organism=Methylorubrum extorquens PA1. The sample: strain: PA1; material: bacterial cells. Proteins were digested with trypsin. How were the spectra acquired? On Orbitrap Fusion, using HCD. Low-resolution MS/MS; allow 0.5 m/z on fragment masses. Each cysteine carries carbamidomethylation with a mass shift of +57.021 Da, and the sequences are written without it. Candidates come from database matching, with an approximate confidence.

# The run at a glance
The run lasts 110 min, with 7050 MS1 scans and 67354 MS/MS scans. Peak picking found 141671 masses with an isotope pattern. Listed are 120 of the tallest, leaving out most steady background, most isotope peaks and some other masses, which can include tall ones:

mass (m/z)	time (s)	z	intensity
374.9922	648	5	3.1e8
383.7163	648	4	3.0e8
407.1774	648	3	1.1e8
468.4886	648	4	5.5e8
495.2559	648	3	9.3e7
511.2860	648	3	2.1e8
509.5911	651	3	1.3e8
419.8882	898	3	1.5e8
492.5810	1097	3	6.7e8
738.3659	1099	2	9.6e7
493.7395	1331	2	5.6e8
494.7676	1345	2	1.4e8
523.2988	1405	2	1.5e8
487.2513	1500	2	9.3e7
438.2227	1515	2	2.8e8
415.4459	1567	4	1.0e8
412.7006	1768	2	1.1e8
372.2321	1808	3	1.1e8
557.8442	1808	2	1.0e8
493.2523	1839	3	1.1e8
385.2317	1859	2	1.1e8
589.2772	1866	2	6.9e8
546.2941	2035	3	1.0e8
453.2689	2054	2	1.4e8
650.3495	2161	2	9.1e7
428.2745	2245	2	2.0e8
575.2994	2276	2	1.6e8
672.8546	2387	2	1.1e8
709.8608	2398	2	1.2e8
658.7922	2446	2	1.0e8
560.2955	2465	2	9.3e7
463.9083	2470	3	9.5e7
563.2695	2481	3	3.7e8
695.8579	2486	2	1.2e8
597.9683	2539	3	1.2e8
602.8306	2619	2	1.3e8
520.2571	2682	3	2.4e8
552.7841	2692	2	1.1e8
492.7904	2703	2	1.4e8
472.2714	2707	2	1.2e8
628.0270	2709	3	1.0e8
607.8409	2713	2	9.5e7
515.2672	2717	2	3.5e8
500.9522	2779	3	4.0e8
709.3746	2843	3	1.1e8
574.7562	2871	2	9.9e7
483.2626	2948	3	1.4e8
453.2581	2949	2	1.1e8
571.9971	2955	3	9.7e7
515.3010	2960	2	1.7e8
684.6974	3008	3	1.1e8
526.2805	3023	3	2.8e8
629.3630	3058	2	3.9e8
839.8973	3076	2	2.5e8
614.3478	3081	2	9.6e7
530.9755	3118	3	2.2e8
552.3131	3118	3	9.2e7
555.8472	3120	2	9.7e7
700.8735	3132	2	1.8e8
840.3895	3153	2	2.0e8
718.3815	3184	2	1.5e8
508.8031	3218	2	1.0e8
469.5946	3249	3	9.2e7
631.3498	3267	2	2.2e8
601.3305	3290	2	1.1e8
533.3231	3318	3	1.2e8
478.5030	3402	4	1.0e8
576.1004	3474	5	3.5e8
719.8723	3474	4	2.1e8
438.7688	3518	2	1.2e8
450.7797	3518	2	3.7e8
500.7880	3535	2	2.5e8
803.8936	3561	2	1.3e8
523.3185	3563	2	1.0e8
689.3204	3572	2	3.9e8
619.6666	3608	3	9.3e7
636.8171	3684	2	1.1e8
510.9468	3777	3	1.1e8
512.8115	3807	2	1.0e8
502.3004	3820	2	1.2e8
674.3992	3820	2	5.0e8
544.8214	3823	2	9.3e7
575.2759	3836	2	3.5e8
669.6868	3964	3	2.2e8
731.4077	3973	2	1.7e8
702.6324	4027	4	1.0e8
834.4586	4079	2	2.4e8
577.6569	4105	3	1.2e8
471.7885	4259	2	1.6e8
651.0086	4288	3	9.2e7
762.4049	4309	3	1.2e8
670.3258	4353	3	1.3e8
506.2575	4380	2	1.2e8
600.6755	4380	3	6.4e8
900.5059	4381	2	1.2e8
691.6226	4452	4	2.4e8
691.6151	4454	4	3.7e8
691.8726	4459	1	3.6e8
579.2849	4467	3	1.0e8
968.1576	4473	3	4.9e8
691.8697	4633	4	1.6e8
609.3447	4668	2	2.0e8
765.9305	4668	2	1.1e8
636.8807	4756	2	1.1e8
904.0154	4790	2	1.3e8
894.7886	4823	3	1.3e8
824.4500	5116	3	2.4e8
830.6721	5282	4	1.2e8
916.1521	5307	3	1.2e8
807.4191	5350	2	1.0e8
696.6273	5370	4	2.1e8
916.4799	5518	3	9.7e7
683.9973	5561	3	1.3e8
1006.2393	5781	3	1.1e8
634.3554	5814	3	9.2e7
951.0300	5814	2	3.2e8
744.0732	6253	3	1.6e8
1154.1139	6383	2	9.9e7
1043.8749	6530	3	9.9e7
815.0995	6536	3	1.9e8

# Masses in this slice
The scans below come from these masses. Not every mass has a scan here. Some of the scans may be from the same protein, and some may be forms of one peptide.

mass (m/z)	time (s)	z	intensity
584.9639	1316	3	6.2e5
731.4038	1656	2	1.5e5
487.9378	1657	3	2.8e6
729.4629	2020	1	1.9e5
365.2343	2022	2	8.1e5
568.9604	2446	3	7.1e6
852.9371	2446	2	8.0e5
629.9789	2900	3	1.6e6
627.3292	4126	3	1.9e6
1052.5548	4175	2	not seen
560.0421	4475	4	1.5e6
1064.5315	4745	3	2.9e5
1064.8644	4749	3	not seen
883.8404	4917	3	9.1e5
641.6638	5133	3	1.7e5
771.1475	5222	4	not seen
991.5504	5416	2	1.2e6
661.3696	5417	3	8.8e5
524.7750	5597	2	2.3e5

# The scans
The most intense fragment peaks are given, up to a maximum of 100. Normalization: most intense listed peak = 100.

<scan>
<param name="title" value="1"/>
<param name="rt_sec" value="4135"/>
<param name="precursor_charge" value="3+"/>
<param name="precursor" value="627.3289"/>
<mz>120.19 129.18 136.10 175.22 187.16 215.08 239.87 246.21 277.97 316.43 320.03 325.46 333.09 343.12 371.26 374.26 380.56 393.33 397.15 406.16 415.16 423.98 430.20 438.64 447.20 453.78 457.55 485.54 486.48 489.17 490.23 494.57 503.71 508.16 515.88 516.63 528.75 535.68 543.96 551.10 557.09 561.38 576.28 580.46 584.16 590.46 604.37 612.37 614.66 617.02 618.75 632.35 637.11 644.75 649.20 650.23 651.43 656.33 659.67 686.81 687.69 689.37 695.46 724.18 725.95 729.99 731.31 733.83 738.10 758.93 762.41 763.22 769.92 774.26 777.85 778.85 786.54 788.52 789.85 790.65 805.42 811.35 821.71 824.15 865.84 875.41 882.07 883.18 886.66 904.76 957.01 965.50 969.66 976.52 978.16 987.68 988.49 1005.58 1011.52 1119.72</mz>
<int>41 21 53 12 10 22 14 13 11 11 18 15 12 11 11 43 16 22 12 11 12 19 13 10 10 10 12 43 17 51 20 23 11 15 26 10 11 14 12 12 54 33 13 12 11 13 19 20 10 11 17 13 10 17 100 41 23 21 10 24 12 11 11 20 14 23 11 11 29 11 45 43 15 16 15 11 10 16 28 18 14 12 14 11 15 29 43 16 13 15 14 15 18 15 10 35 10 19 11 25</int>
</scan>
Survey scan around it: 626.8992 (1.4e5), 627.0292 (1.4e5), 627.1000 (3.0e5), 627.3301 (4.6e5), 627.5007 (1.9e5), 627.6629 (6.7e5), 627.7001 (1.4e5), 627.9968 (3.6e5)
Ions assigned:
* 175.22 = y1 +R
* 246.21 = y2 +A
* 374.26 = y4 +GA
* 489.17 = y5 +D
* 649.20 = y6 +C
* 762.41 = y7 +L
* 875.41 = y8 +I
* 976.52 = y9 +T
* 397.15 = b4
* 805.42 = b8
* 1005.58 = b10 +VT
* 215.08 = a2
* 490.23 = y5+i
* 650.23 = y6+i
Likeliest peptide: ELGPGHTIVTILCDGAAR
Confidence in the match: near certain
From: Cysteine synthase A (KEC54_08120, A0AAX3WJ01, Methylorubrum extorquens)

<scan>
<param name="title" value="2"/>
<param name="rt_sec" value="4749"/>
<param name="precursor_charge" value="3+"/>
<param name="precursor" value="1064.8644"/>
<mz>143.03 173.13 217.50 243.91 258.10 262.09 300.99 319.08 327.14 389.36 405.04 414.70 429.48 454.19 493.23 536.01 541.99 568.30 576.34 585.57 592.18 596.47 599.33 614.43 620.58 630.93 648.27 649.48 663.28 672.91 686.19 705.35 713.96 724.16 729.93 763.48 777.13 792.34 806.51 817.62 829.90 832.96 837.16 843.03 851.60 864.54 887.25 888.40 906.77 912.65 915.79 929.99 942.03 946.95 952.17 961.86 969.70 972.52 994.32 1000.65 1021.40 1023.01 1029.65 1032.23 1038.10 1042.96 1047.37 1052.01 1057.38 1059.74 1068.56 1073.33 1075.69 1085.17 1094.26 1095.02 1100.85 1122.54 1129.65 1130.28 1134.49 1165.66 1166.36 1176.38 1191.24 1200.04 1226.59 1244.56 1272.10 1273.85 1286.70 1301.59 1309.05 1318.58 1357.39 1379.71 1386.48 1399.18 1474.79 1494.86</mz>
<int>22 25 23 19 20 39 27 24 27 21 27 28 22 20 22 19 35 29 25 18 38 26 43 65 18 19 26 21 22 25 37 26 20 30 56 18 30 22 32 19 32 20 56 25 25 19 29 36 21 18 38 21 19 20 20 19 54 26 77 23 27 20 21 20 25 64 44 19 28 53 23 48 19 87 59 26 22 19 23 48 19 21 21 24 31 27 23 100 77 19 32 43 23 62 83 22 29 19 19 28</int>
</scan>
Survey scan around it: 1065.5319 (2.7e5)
Ions assigned:
* 262.09 = y3 +TAA
* 592.18 = y6 +IGC
* 705.35 = y7 +L
* 1029.65 = b9
* 672.91 = b12^2 +ESV
* 929.99 = b17^2
* 620.58 = b17^3
* 994.32 = b18^2 +Q
* 663.28 = b18^3
* 1094.26 = b20^2 +SL
* 729.93 = b20^3
* 1129.65 = b21^2 +A
* 777.13 = b22^3 +A
* 806.51 = b23^3 +S
* 1244.56 = b24^2 +A
* 829.90 = b24^3
* 1357.39 = b26^2 +LI
* 143.03 = y2-H2O
* 1085.17 = b20-H2O^2
Likeliest peptide: IRNPNTGEFESVVSRDGQSLAASALIGCTAA selected as M+1
Confidence in the match: toss-up
Other candidates: IRNPNTGEFESVVSRDGQ[+0.9840]SLAASALIGCTAA, long shot
From: Carbonic anhydrase (BK022_14205, A0A1S1P8B6, Methylorubrum extorquens), if the peptide is right

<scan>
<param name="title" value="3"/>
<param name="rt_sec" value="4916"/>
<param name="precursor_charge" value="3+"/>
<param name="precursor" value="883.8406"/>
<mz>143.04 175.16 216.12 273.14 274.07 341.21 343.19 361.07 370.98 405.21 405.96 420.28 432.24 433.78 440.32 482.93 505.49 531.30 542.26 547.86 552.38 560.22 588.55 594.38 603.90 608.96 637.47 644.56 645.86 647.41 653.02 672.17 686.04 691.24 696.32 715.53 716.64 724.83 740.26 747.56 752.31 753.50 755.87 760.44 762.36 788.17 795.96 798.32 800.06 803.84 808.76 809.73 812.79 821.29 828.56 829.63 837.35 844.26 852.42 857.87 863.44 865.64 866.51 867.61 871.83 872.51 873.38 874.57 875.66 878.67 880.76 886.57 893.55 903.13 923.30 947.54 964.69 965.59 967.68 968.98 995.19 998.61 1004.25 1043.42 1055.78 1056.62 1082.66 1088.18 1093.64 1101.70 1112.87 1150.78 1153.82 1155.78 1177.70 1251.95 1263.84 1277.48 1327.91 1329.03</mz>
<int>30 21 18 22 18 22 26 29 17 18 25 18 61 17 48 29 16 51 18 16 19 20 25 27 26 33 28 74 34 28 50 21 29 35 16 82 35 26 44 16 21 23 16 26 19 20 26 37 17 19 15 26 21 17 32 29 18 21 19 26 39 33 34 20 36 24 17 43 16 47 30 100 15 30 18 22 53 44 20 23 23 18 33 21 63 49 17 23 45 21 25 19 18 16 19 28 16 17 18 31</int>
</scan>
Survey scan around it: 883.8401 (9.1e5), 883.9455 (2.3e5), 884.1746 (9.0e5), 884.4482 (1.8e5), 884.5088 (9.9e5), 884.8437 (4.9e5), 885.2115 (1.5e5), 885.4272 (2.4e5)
Ions assigned:
* 175.16 = y1 +R
* 432.24 = y4 +ASV
* 531.30 = y5 +V
* 644.56 = y6 +L
* 715.53 = y7 +A
* 828.56 = y8 +L
* 998.61 = y10 +IG
* 1055.78 = y11 +G
* 1327.91 = y14 +GNT
* 440.32 = b4
* 594.38 = b6 +PG
* 865.64 = b9 +GTI
* 964.69 = b10 +V
* 482.93 = b10^2
* 1093.64 = b11 +E
* 1150.78 = b12 +G
* 1251.95 = b13 +T
* 747.56 = b16^2 +AGN
* 798.32 = b17^2 +T
* 716.64 = y7+i
* 1056.62 = y11+i
Likeliest peptide: GLIRPGGTIVEGTAGNTGIGLALVASVR
Confidence in the match: near certain
From: Cysteine synthase A (KEC54_08120, A0AAX3WJ01, Methylorubrum extorquens)

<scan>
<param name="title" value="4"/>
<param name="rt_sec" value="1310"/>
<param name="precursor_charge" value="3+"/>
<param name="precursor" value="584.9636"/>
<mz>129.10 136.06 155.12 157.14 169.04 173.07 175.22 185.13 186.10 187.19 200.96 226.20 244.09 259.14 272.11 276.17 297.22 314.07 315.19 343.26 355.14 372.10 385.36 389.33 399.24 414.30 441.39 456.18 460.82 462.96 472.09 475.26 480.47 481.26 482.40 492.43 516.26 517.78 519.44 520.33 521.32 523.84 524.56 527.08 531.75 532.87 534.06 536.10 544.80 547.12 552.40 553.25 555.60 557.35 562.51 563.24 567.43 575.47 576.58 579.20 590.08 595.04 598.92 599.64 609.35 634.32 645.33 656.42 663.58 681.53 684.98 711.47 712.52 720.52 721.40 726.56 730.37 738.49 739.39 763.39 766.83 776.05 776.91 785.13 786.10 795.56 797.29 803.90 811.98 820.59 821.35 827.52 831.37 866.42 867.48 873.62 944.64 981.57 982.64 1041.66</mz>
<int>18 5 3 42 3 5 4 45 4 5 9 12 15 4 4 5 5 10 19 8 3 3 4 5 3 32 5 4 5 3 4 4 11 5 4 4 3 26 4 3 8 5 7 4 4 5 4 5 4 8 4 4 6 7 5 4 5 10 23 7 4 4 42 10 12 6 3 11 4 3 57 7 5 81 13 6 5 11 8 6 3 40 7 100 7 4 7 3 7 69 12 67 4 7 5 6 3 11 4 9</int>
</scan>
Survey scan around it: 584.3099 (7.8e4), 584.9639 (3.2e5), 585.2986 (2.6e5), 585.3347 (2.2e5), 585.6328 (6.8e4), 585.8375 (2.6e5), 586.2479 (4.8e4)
Ions assigned:
* 175.22 = y1 +R
* 276.17 = y2 +T
* 389.33 = y3 +L
* 552.40 = y4 +Y
* 609.35 = y5 +G
* 738.49 = y6 +E
* 866.42 = y7 +K
* 981.57 = y8 +D
* 598.92 = y10^2 +SK
* 656.42 = y11^2 +D
* 684.98 = y12^2 +G
* 720.52 = y13^2 +A
* 785.13 = y14^2 +E
* 820.59 = y15^2 +A
* 185.13 = b2 +LA
* 314.07 = b3 +E
* 385.36 = b4 +A
* 557.35 = b6 +GD
* 776.05 = y14-H2O^2
* 414.30 = a5
* 157.14 = a2 or y1-H2O
* 136.06 = imm(Y)
* 982.64 = y8+i
Likeliest peptide: LAEAGDSKDKEGYLTR
Confidence in the match: near certain
From: Carbonic anhydrase (BK022_14205, A0A1S1P8B6, Methylorubrum extorquens)

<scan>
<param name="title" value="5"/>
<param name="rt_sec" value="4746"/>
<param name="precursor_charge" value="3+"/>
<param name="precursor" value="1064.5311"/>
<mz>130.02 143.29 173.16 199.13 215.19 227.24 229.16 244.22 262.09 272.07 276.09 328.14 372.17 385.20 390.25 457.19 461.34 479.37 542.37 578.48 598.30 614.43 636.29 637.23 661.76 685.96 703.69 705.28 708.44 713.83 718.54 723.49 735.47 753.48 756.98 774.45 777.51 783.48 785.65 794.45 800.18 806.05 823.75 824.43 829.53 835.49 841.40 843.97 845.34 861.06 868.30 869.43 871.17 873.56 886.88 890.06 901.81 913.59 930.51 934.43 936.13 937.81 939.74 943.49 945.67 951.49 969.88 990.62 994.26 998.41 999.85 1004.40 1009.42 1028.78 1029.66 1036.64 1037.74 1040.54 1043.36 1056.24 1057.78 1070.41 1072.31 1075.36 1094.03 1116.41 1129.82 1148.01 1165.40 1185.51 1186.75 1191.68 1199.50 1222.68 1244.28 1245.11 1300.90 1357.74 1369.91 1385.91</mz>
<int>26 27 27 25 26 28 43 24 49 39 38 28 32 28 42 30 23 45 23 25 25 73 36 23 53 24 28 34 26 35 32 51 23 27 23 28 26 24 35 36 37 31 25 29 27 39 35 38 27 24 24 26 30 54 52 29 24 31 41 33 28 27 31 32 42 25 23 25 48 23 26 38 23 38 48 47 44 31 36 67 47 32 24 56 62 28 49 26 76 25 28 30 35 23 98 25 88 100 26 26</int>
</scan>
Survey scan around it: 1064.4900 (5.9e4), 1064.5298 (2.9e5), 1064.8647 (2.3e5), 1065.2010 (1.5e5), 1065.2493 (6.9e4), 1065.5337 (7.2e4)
Ions assigned:
* 262.09 = y3 +TAA
* 479.37 = y5 +GC
* 705.28 = y7 +LI
* 934.43 = y10 +ASA
* 753.48 = b7
* 1029.66 = b9 +EF
* 843.97 = b15^2
* 901.81 = b16^2 +D
* 994.26 = b18^2 +GQ
* 1094.03 = b20^2 +SL
* 1129.82 = b21^2 +A
* 1165.40 = b22^2 +A
* 777.51 = b22^3
* 1244.28 = b24^2 +SA
* 1300.90 = b25^2 +L
* 1385.91 = b27^2 +IG
* 143.29 = y2-H2O
* 244.22 = y3-H2O
* 461.34 = y5-H2O
* 578.48 = b5-NH3
* 735.47 = b7-H2O
Likeliest peptide: IRNPNTGEFESVVSRDGQSLAASALIGCTAA
Confidence in the match: near certain
From: Carbonic anhydrase (BK022_14205, A0A1S1P8B6, Methylorubrum extorquens)

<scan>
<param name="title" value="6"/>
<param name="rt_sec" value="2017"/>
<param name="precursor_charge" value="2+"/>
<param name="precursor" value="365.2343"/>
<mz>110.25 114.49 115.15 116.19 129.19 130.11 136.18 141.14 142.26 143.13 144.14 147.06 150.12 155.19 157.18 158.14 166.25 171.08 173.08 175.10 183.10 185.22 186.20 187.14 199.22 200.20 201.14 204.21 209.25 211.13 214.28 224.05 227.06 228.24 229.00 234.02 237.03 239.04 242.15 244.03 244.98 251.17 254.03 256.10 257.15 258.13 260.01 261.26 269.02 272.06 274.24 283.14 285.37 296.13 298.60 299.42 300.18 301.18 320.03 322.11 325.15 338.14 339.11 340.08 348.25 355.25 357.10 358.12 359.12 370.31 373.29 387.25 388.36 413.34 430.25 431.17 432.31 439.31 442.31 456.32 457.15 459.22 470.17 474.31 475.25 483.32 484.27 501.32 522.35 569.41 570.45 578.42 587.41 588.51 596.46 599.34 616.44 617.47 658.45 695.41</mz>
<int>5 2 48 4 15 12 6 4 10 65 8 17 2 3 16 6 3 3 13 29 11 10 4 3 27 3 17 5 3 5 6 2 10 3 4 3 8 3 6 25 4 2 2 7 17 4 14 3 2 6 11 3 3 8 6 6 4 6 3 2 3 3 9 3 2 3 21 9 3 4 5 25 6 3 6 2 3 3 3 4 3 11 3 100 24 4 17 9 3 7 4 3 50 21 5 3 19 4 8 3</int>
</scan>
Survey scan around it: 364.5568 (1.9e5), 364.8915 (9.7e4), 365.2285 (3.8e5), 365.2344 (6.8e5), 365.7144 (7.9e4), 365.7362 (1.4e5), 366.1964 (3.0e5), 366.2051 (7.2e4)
Ions assigned:
* 175.10 = y1 +R
* 274.24 = y2 +V
* 387.25 = y3 +I
* 474.31 = y4 +S
* 587.41 = y5 +L
* 658.45 = y6 +A
* 143.13 = b2 +AA
* 157.18 = y1-H2O
* 257.15 = y2-NH3
* 569.41 = y5-H2O
* 115.15 = a2
* 388.36 = y3+i
* 475.25 = y4+i
* 588.51 = y5+i
Likeliest peptide: AALSIVR
Confidence in the match: near certain
From: Cysteine synthase A (KEC54_08120, A0AAX3WJ01, Methylorubrum extorquens)

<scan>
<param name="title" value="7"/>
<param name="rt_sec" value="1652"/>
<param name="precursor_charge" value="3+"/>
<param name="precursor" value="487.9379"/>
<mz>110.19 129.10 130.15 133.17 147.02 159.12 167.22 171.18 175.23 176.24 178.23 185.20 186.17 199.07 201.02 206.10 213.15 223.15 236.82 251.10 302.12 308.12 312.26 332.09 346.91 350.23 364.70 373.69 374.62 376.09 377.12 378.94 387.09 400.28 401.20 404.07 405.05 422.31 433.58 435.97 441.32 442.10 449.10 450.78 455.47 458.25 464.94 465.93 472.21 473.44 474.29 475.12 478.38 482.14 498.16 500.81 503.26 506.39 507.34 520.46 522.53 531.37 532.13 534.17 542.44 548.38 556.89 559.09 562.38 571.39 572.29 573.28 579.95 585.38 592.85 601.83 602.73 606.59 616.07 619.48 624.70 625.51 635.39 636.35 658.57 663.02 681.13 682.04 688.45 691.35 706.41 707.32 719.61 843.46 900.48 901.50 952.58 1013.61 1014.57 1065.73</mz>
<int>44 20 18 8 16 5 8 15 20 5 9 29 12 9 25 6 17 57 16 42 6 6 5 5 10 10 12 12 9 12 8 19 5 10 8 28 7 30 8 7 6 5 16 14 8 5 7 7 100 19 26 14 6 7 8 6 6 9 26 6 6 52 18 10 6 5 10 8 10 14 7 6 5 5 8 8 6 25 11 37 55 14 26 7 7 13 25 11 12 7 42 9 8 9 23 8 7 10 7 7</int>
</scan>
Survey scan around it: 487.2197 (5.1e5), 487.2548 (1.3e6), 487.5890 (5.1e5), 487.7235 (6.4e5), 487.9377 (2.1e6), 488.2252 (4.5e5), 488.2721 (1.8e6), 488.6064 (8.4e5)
Ions assigned:
* 147.02 = y1 +K
* 159.12 = y3^2 +GI
* 635.39 = y6 +TCG
* 706.41 = y7 +A
* 843.46 = y8 +H
* 422.31 = y8^2
* 900.48 = y9 +G
* 450.78 = y9^2
* 1013.61 = y10 +L
* 507.34 = y10^2
* 556.89 = y11^2 +V
* 606.59 = y12^2 +V
* 663.02 = y13^2 +I
* 251.10 = b2 +HI
* 350.23 = b3 +V
* 562.38 = b5 +VL
* 619.48 = b6 +G
* 378.94 = b7^2 +H
* 464.94 = b9^2 +AT
* 601.83 = b12^2 +CGG
* 658.57 = b13^2 +I
* 223.15 = a2
* 110.19 = imm(H)
* 636.35 = y6+i
* 707.32 = y7+i
* 901.50 = y9+i
* 1014.57 = y10+i
Likeliest peptide: HIVVLGHATCGGIK
Confidence in the match: near certain
From: Carbonic anhydrase (BK022_14205, A0A1S1P8B6, Methylorubrum extorquens)

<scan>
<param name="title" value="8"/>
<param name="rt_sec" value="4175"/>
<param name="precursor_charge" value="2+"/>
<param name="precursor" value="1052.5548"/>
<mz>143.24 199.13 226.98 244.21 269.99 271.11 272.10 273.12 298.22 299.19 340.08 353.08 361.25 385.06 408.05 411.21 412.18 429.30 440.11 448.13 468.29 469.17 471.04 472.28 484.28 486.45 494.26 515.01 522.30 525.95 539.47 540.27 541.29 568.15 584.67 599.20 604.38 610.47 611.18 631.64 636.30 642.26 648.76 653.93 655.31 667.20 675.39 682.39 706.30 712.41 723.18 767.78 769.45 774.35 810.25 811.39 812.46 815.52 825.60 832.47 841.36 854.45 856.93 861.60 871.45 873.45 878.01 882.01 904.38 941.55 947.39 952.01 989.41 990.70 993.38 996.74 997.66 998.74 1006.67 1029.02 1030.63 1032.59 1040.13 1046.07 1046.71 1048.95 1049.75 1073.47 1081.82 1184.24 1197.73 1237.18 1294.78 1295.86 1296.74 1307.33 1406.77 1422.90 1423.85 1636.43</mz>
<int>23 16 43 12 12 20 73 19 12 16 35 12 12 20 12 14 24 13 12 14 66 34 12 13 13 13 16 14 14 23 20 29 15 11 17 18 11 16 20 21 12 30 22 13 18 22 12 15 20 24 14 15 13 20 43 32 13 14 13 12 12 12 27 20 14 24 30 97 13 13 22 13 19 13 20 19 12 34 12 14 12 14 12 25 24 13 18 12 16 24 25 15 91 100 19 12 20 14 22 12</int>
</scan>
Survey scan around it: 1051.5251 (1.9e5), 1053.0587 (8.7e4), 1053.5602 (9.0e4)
Ions assigned:
* 486.45 = y4
* 1197.73 = y11
* 1294.78 = y12 +P
* 1422.90 = y13 +Q
* 143.24 = b2 +AA
* 440.11 = b5 +EAP
* 682.39 = b7 +EL
* 810.25 = b8 +Q
* 468.29 = y4-H2O
* 244.21 = a3
* 412.18 = a5
* 272.10 = y2 or b3
Likeliest peptide: AAEAPELQPAEGQVNLTLPR
Confidence in the match: near certain
From: Uncharacterized protein (KEC54_13355, A0AAX3WPP1, Methylorubrum extorquens)

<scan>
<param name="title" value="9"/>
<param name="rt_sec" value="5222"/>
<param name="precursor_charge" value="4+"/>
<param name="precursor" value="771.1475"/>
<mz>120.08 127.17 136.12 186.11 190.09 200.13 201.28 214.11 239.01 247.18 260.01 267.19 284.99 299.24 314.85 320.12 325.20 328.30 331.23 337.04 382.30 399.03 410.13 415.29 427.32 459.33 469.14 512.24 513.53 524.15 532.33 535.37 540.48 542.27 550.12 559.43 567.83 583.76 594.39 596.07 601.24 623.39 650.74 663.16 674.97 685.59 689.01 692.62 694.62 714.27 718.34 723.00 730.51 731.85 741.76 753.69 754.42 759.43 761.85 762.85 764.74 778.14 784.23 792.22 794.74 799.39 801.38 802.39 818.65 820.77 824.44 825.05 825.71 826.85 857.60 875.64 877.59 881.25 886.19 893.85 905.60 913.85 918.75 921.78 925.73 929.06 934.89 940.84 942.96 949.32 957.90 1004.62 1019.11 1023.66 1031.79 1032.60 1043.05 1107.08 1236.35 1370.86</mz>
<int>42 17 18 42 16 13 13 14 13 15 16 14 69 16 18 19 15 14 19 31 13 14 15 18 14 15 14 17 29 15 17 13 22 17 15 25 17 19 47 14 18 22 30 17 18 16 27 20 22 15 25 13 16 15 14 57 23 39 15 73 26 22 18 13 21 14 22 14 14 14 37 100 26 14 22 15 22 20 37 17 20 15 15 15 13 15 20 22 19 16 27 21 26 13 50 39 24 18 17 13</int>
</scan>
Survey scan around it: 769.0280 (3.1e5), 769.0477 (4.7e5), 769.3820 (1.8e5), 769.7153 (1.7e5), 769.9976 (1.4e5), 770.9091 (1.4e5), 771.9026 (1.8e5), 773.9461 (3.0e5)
Ions assigned:
* 260.01 = y2 +LK
* 331.23 = y3 +A
* 459.33 = y4 +Q
* 905.60 = y8
* 925.73 = y18^2
* 1031.79 = y20^2 +PD
* 1236.35 = y24^2
* 824.44 = y24^3
* 214.11 = b2 +NV
* 284.99 = b3 +A
* 512.24 = b5 +NI
* 762.85 = b15^2
* 267.19 = b3-H2O
* 594.39 = b6-NH3
* 186.11 = a2
* 120.08 = imm(F)
* 136.12 = imm(Y)
Likeliest peptide: NVANIVPPSQPDGAYHGTSSAIEFAVQALK
Confidence in the match: near certain
From: Carbonic anhydrase (BK022_14205, A0A1S1P8B6, Methylorubrum extorquens)

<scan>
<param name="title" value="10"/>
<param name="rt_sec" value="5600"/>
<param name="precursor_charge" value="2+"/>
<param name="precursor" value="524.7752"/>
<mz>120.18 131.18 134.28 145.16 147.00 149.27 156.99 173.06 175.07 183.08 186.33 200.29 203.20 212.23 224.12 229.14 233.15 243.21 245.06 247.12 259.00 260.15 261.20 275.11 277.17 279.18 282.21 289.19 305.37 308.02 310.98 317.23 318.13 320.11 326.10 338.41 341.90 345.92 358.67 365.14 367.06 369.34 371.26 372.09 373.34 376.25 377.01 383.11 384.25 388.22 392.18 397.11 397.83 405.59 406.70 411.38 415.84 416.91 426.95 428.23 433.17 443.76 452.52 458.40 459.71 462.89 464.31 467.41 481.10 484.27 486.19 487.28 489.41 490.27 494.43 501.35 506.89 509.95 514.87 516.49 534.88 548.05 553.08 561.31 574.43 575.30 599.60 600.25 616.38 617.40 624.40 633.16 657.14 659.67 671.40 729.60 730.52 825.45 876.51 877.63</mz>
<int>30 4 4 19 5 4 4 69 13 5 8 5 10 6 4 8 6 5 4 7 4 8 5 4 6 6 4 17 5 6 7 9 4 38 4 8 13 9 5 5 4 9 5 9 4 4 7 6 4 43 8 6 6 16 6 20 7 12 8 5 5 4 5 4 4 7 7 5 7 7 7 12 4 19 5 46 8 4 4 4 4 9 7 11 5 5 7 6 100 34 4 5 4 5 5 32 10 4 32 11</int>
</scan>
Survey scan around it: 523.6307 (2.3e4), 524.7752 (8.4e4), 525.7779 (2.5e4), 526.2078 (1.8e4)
Ions assigned:
* 175.07 = y1 +R
* 501.35 = y5
* 729.60 = y7 +DL
* 876.51 = y8 +F
* 173.06 = b2 +GD
* 320.11 = b3 +F
* 484.27 = y5-NH3
* 487.28 = y9-H2O^2
* 145.16 = a2
* 120.18 = imm(F)
* 730.52 = y7+i
* 877.63 = y8+i
Likeliest peptide: GDFDLVAVGR
Confidence in the match: toss-up
Other candidates: GDFLDVAVGR, long shot
From: Oxidoreductase (TK0001_1003, A0A2N9AJS5, Methylorubrum extorquens), if the peptide is right

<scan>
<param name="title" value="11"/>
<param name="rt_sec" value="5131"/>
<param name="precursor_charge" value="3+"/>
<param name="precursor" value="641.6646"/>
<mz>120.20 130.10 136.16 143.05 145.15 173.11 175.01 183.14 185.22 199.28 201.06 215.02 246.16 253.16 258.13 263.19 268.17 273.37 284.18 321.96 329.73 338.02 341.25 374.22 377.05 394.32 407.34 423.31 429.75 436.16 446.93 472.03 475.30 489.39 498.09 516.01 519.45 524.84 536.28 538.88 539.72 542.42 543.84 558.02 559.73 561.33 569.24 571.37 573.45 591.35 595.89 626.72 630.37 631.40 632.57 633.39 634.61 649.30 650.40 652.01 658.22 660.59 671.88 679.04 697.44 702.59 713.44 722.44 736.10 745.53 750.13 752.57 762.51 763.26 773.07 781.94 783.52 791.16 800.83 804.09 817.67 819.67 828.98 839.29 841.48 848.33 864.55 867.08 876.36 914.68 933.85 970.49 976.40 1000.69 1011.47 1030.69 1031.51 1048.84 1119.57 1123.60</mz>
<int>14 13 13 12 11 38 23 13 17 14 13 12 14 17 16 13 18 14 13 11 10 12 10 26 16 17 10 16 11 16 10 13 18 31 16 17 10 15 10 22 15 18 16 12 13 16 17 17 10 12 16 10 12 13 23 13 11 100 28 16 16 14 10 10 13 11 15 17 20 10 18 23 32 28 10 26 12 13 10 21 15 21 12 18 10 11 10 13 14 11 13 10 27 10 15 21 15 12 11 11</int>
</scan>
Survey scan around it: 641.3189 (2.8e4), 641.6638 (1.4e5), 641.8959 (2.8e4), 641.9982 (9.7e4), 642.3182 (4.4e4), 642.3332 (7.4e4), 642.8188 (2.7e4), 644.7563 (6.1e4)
Compared with scan 1, this peptide measures about 43.01 Da heavier. Shared peaks include scan 1's y1, y2, y4, y5, y6, y7 and y9. Shifted by that mass: scan 1's b8 to 848.33.
Ions assigned:
* 175.01 = y1 +R
* 246.16 = y2 +A
* 374.22 = y4 +GA
* 489.39 = y5 +D
* 649.30 = y6 +C
* 762.51 = y7 +L
* 976.40 = y9 +TI
* 791.16 = y15^2
* 819.67 = y16^2 +G
* 173.11 = b1 +[+43.0058]-E
* 848.33 = b8
* 524.84 = b10^2 +VT
* 804.09 = b15^2
* 268.17 = b2-H2O
* 145.15 = a1
* 258.13 = a2
* 650.40 = y6+i
Likeliest peptide: [+43.0058]-ELGPGHTIVTILCDGAAR
Confidence in the match: very likely
From: Cysteine synthase A (KEC54_08120, A0AAX3WJ01, Methylorubrum extorquens)

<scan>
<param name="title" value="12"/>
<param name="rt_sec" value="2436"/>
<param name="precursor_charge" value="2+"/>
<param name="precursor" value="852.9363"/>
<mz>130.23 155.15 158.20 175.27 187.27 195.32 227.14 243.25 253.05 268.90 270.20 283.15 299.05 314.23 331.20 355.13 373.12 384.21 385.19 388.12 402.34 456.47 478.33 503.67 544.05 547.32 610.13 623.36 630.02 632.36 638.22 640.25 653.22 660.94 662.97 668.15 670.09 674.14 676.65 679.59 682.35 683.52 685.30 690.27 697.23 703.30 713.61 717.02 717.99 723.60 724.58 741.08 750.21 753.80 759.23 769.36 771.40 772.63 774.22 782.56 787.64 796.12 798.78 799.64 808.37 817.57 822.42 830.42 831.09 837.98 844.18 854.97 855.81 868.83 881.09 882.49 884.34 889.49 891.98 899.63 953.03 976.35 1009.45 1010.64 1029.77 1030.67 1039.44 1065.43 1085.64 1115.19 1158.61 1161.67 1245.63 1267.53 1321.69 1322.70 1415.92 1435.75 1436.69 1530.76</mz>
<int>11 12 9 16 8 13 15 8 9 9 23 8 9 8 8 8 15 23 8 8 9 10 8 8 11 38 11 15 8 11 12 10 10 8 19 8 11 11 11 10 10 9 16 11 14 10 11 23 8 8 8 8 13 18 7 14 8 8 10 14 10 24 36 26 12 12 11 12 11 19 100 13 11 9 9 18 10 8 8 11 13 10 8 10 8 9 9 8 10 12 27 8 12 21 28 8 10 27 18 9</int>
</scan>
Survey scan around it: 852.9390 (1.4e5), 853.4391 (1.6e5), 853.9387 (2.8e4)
Ions assigned:
* 175.27 = y1 +R
* 547.32 = y5
* 1009.45 = y9
* 1321.69 = y12 +PNT
* 1435.75 = y13 +N
* 270.20 = b2 +IR
* 384.21 = b3 +N
* 882.49 = b8
* 1158.61 = b10 +FE
* 1245.63 = b11 +S
* 1530.76 = b14 +VVS
* 844.18 = precursor-H2O^2
* 385.19 = b3+i
* 1322.70 = y12+i
* 1436.69 = y13+i
Likeliest peptide: IRNPNTGEFESVVSR
Confidence in the match: near certain
From: Carbonic anhydrase (BK022_14205, A0A1S1P8B6, Methylorubrum extorquens)

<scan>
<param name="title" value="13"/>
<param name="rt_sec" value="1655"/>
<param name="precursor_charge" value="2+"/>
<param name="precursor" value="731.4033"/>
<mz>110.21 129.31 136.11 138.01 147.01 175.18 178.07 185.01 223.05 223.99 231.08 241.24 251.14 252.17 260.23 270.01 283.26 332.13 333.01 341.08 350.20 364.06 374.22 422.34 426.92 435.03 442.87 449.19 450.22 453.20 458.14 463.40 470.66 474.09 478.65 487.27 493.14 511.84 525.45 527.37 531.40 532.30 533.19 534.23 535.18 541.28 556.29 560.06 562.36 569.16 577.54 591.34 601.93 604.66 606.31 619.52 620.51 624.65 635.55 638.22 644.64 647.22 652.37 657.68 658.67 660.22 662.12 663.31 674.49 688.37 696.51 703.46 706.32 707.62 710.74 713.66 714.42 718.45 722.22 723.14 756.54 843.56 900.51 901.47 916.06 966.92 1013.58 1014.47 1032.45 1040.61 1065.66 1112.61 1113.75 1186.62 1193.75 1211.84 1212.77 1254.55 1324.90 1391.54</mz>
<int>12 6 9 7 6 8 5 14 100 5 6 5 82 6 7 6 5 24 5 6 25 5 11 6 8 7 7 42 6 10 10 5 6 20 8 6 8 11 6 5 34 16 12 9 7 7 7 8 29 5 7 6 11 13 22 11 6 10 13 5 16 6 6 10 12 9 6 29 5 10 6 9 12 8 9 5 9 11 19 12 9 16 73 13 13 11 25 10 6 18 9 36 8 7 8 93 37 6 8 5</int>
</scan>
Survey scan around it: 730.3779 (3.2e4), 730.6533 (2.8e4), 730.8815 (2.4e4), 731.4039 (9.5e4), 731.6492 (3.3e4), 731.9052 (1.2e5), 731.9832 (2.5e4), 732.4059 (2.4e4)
The same neutral mass as scan 7, in a different charge state and at about the same time. Recurring here: that scan's y1, y6, y7, y8, y8^2, y9, y10 and y12^2.
Ions assigned:
* 147.01 = y1 +K
* 260.23 = y2 +I
* 374.22 = y4 +GG
* 635.55 = y6 +TC
* 706.32 = y7 +A
* 843.56 = y8 +H
* 422.34 = y8^2
* 900.51 = y9 +G
* 1013.58 = y10 +L
* 1112.61 = y11 +V
* 1211.84 = y12 +V
* 606.31 = y12^2
* 1324.90 = y13 +I
* 251.14 = b2 +HI
* 350.20 = b3 +V
* 449.19 = b4 +V
* 562.36 = b5 +L
* 619.52 = b6 +G
* 756.54 = b7 +H
* 601.93 = b12^2
* 658.67 = b13^2 +I
* 688.37 = y7-H2O
* 1193.75 = y12-H2O
* 332.13 = b3-H2O
* 223.05 = a2
* 591.34 = a6
* 450.22 = b4+i
* 901.47 = y9+i
* 1014.47 = y10+i
* 1113.75 = y11+i
* 1212.77 = y12+i
Likeliest peptide: HIVVLGHATCGGIK
Confidence in the match: near certain
From: Carbonic anhydrase (BK022_14205, A0A1S1P8B6, Methylorubrum extorquens)

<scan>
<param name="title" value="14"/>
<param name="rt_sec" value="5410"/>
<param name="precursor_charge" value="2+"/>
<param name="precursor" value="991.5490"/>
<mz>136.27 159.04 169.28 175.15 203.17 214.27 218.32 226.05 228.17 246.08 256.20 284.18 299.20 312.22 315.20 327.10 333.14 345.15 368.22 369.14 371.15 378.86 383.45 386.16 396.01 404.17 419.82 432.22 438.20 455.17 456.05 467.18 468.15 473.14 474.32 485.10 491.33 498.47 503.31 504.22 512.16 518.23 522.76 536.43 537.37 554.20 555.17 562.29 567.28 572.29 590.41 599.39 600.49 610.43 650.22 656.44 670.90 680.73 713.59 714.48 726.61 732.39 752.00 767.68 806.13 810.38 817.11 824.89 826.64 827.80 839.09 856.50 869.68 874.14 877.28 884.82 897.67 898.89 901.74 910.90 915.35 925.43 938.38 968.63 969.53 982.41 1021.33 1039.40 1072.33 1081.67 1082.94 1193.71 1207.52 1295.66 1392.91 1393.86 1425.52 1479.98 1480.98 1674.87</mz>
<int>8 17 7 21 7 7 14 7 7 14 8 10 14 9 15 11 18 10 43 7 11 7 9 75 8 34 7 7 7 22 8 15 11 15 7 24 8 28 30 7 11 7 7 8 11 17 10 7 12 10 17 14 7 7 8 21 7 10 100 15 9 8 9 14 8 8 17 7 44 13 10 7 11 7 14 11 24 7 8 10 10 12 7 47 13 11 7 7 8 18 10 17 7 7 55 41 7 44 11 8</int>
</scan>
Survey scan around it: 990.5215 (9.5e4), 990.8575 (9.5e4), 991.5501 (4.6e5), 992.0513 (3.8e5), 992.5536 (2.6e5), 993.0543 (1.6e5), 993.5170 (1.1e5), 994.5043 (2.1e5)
Ions assigned:
* 175.15 = y1 +R
* 498.47 = y4 +PLI
* 599.39 = y5 +T
* 656.44 = y6 +G
* 713.59 = y7 +G
* 826.64 = y8 +I
* 897.67 = y9 +A
* 968.63 = y10 +A
* 1081.67 = y11 +L
* 1295.66 = y13 +DV
* 1392.91 = y14 +P
* 1479.98 = y15 +S
* 159.04 = b2 +SA
* 246.08 = b3 +S
* 333.14 = b4 +S
* 404.17 = b5 +A
* 503.31 = b6 +V
* 590.41 = b7 +S
* 383.45 = y3-H2O
* 228.17 = b3-H2O
* 315.20 = b4-H2O
* 386.16 = b5-H2O
* 572.29 = b7-H2O
* 218.32 = a3
* 562.29 = a7
* 485.10 = y10^2 or b6-H2O
* 982.41 = precursor-H2O^2
* 504.22 = b6+i
* 600.49 = y5+i
* 714.48 = y7+i
* 827.80 = y8+i
* 969.53 = y10+i
* 1393.86 = y14+i
* 1480.98 = y15+i
Likeliest peptide: SASSAVSPDVLAAIGGTPLIR
Confidence in the match: near certain
From: Cysteine synthase A (KEC54_08120, A0AAX3WJ01, Methylorubrum extorquens)

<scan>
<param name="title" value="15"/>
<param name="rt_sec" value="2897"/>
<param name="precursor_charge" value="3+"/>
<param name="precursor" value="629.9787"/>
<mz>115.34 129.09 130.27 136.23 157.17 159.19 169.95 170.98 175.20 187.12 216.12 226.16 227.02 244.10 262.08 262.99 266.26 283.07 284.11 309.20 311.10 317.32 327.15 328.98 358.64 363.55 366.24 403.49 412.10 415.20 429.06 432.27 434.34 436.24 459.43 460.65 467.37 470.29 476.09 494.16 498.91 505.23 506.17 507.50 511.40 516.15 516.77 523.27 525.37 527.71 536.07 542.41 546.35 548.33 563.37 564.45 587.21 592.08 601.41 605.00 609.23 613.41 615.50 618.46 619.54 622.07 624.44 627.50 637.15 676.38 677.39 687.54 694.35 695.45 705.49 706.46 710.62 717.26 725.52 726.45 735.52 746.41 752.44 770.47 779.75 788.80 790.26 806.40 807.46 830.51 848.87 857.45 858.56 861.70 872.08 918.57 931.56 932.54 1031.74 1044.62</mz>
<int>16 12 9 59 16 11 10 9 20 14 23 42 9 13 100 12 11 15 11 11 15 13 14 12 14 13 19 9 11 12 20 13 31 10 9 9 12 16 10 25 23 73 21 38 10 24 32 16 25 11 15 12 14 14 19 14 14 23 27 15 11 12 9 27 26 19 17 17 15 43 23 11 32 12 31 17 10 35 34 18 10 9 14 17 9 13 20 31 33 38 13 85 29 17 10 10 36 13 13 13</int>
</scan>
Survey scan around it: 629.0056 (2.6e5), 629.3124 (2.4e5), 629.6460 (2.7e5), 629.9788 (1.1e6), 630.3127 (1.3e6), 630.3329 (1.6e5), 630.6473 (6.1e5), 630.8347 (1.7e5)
Ions assigned:
* 175.20 = y1 +R
* 687.54 = y6
* 536.07 = b13^2
* 601.41 = b14^2 +M
* 311.10 = b4-H2O
* 857.45 = b10 or b19^2
Likeliest peptide: EAGAAGVAVMGGVMRGSDPR
Confidence in the match: toss-up
From: Multifunctional fusion protein (thiG, A0A2N9AY95, Methylorubrum extorquens), if the peptide is right

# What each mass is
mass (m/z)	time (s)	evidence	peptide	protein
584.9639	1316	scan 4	LAEAGDSKDKEGYLTR	Carbonic anhydrase (A0A1S1P8B6)
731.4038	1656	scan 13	HIVVLGHATCGGIK	Carbonic anhydrase (A0A1S1P8B6)
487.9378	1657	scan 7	HIVVLGHATCGGIK	Carbonic anhydrase (A0A1S1P8B6)
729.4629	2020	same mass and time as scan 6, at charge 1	AALSIVR	Cysteine synthase A (A0AAX3WJ01)
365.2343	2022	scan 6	AALSIVR	Cysteine synthase A (A0AAX3WJ01)
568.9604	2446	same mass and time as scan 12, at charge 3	IRNPNTGEFESVVSR	Carbonic anhydrase (A0A1S1P8B6)
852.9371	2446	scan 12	IRNPNTGEFESVVSR	Carbonic anhydrase (A0A1S1P8B6)
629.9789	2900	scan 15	EAGAAGVAVMGGVMRGSDPR (only a guess)	thiG, if the peptide is right
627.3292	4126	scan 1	ELGPGHTIVTILCDGAAR	Cysteine synthase A (A0AAX3WJ01)
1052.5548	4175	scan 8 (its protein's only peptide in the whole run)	AAEAPELQPAEGQVNLTLPR	Uncharacterized protein (A0AAX3WPP1) (rests on one peptide)
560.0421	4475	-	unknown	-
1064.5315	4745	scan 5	IRNPNTGEFESVVSRDGQSLAASALIGCTAA	Carbonic anhydrase (A0A1S1P8B6)
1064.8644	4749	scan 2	IRNPNTGEFESVVSRDGQSLAASALIGCTAA selected as M+1 (uncertain)	Carbonic anhydrase (A0A1S1P8B6), if the peptide is right
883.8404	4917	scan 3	GLIRPGGTIVEGTAGNTGIGLALVASVR	Cysteine synthase A (A0AAX3WJ01)
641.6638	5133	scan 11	[+43.0058]-ELGPGHTIVTILCDGAAR	Cysteine synthase A (A0AAX3WJ01)
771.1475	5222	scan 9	NVANIVPPSQPDGAYHGTSSAIEFAVQALK	Carbonic anhydrase (A0A1S1P8B6)
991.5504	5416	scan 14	SASSAVSPDVLAAIGGTPLIR	Cysteine synthase A (A0AAX3WJ01)
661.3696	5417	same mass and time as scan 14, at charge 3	SASSAVSPDVLAAIGGTPLIR	Cysteine synthase A (A0AAX3WJ01)
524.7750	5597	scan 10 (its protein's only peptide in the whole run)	GDFDLVAVGR (uncertain)	Oxidoreductase (A0A2N9AJS5), if the peptide is right (rests on one peptide)

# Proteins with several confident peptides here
- Scans 1, 3, 6, 11 and 14: 4 peptides of Cysteine synthase A (KEC54_08120, A0AAX3WJ01, Methylorubrum extorquens). These scans cover residues 2-22, 51-57, 63-90 and 297-314 of its 348 residues.
- Scans 4, 5, 7, 9, 12 and 13: 5 peptides of Carbonic anhydrase (BK022_14205, A0A1S1P8B6, Methylorubrum extorquens). These scans cover residues 65-94, 97-110, 139-154 and 198-228 of its 228 residues. Scan 2 may belong here too.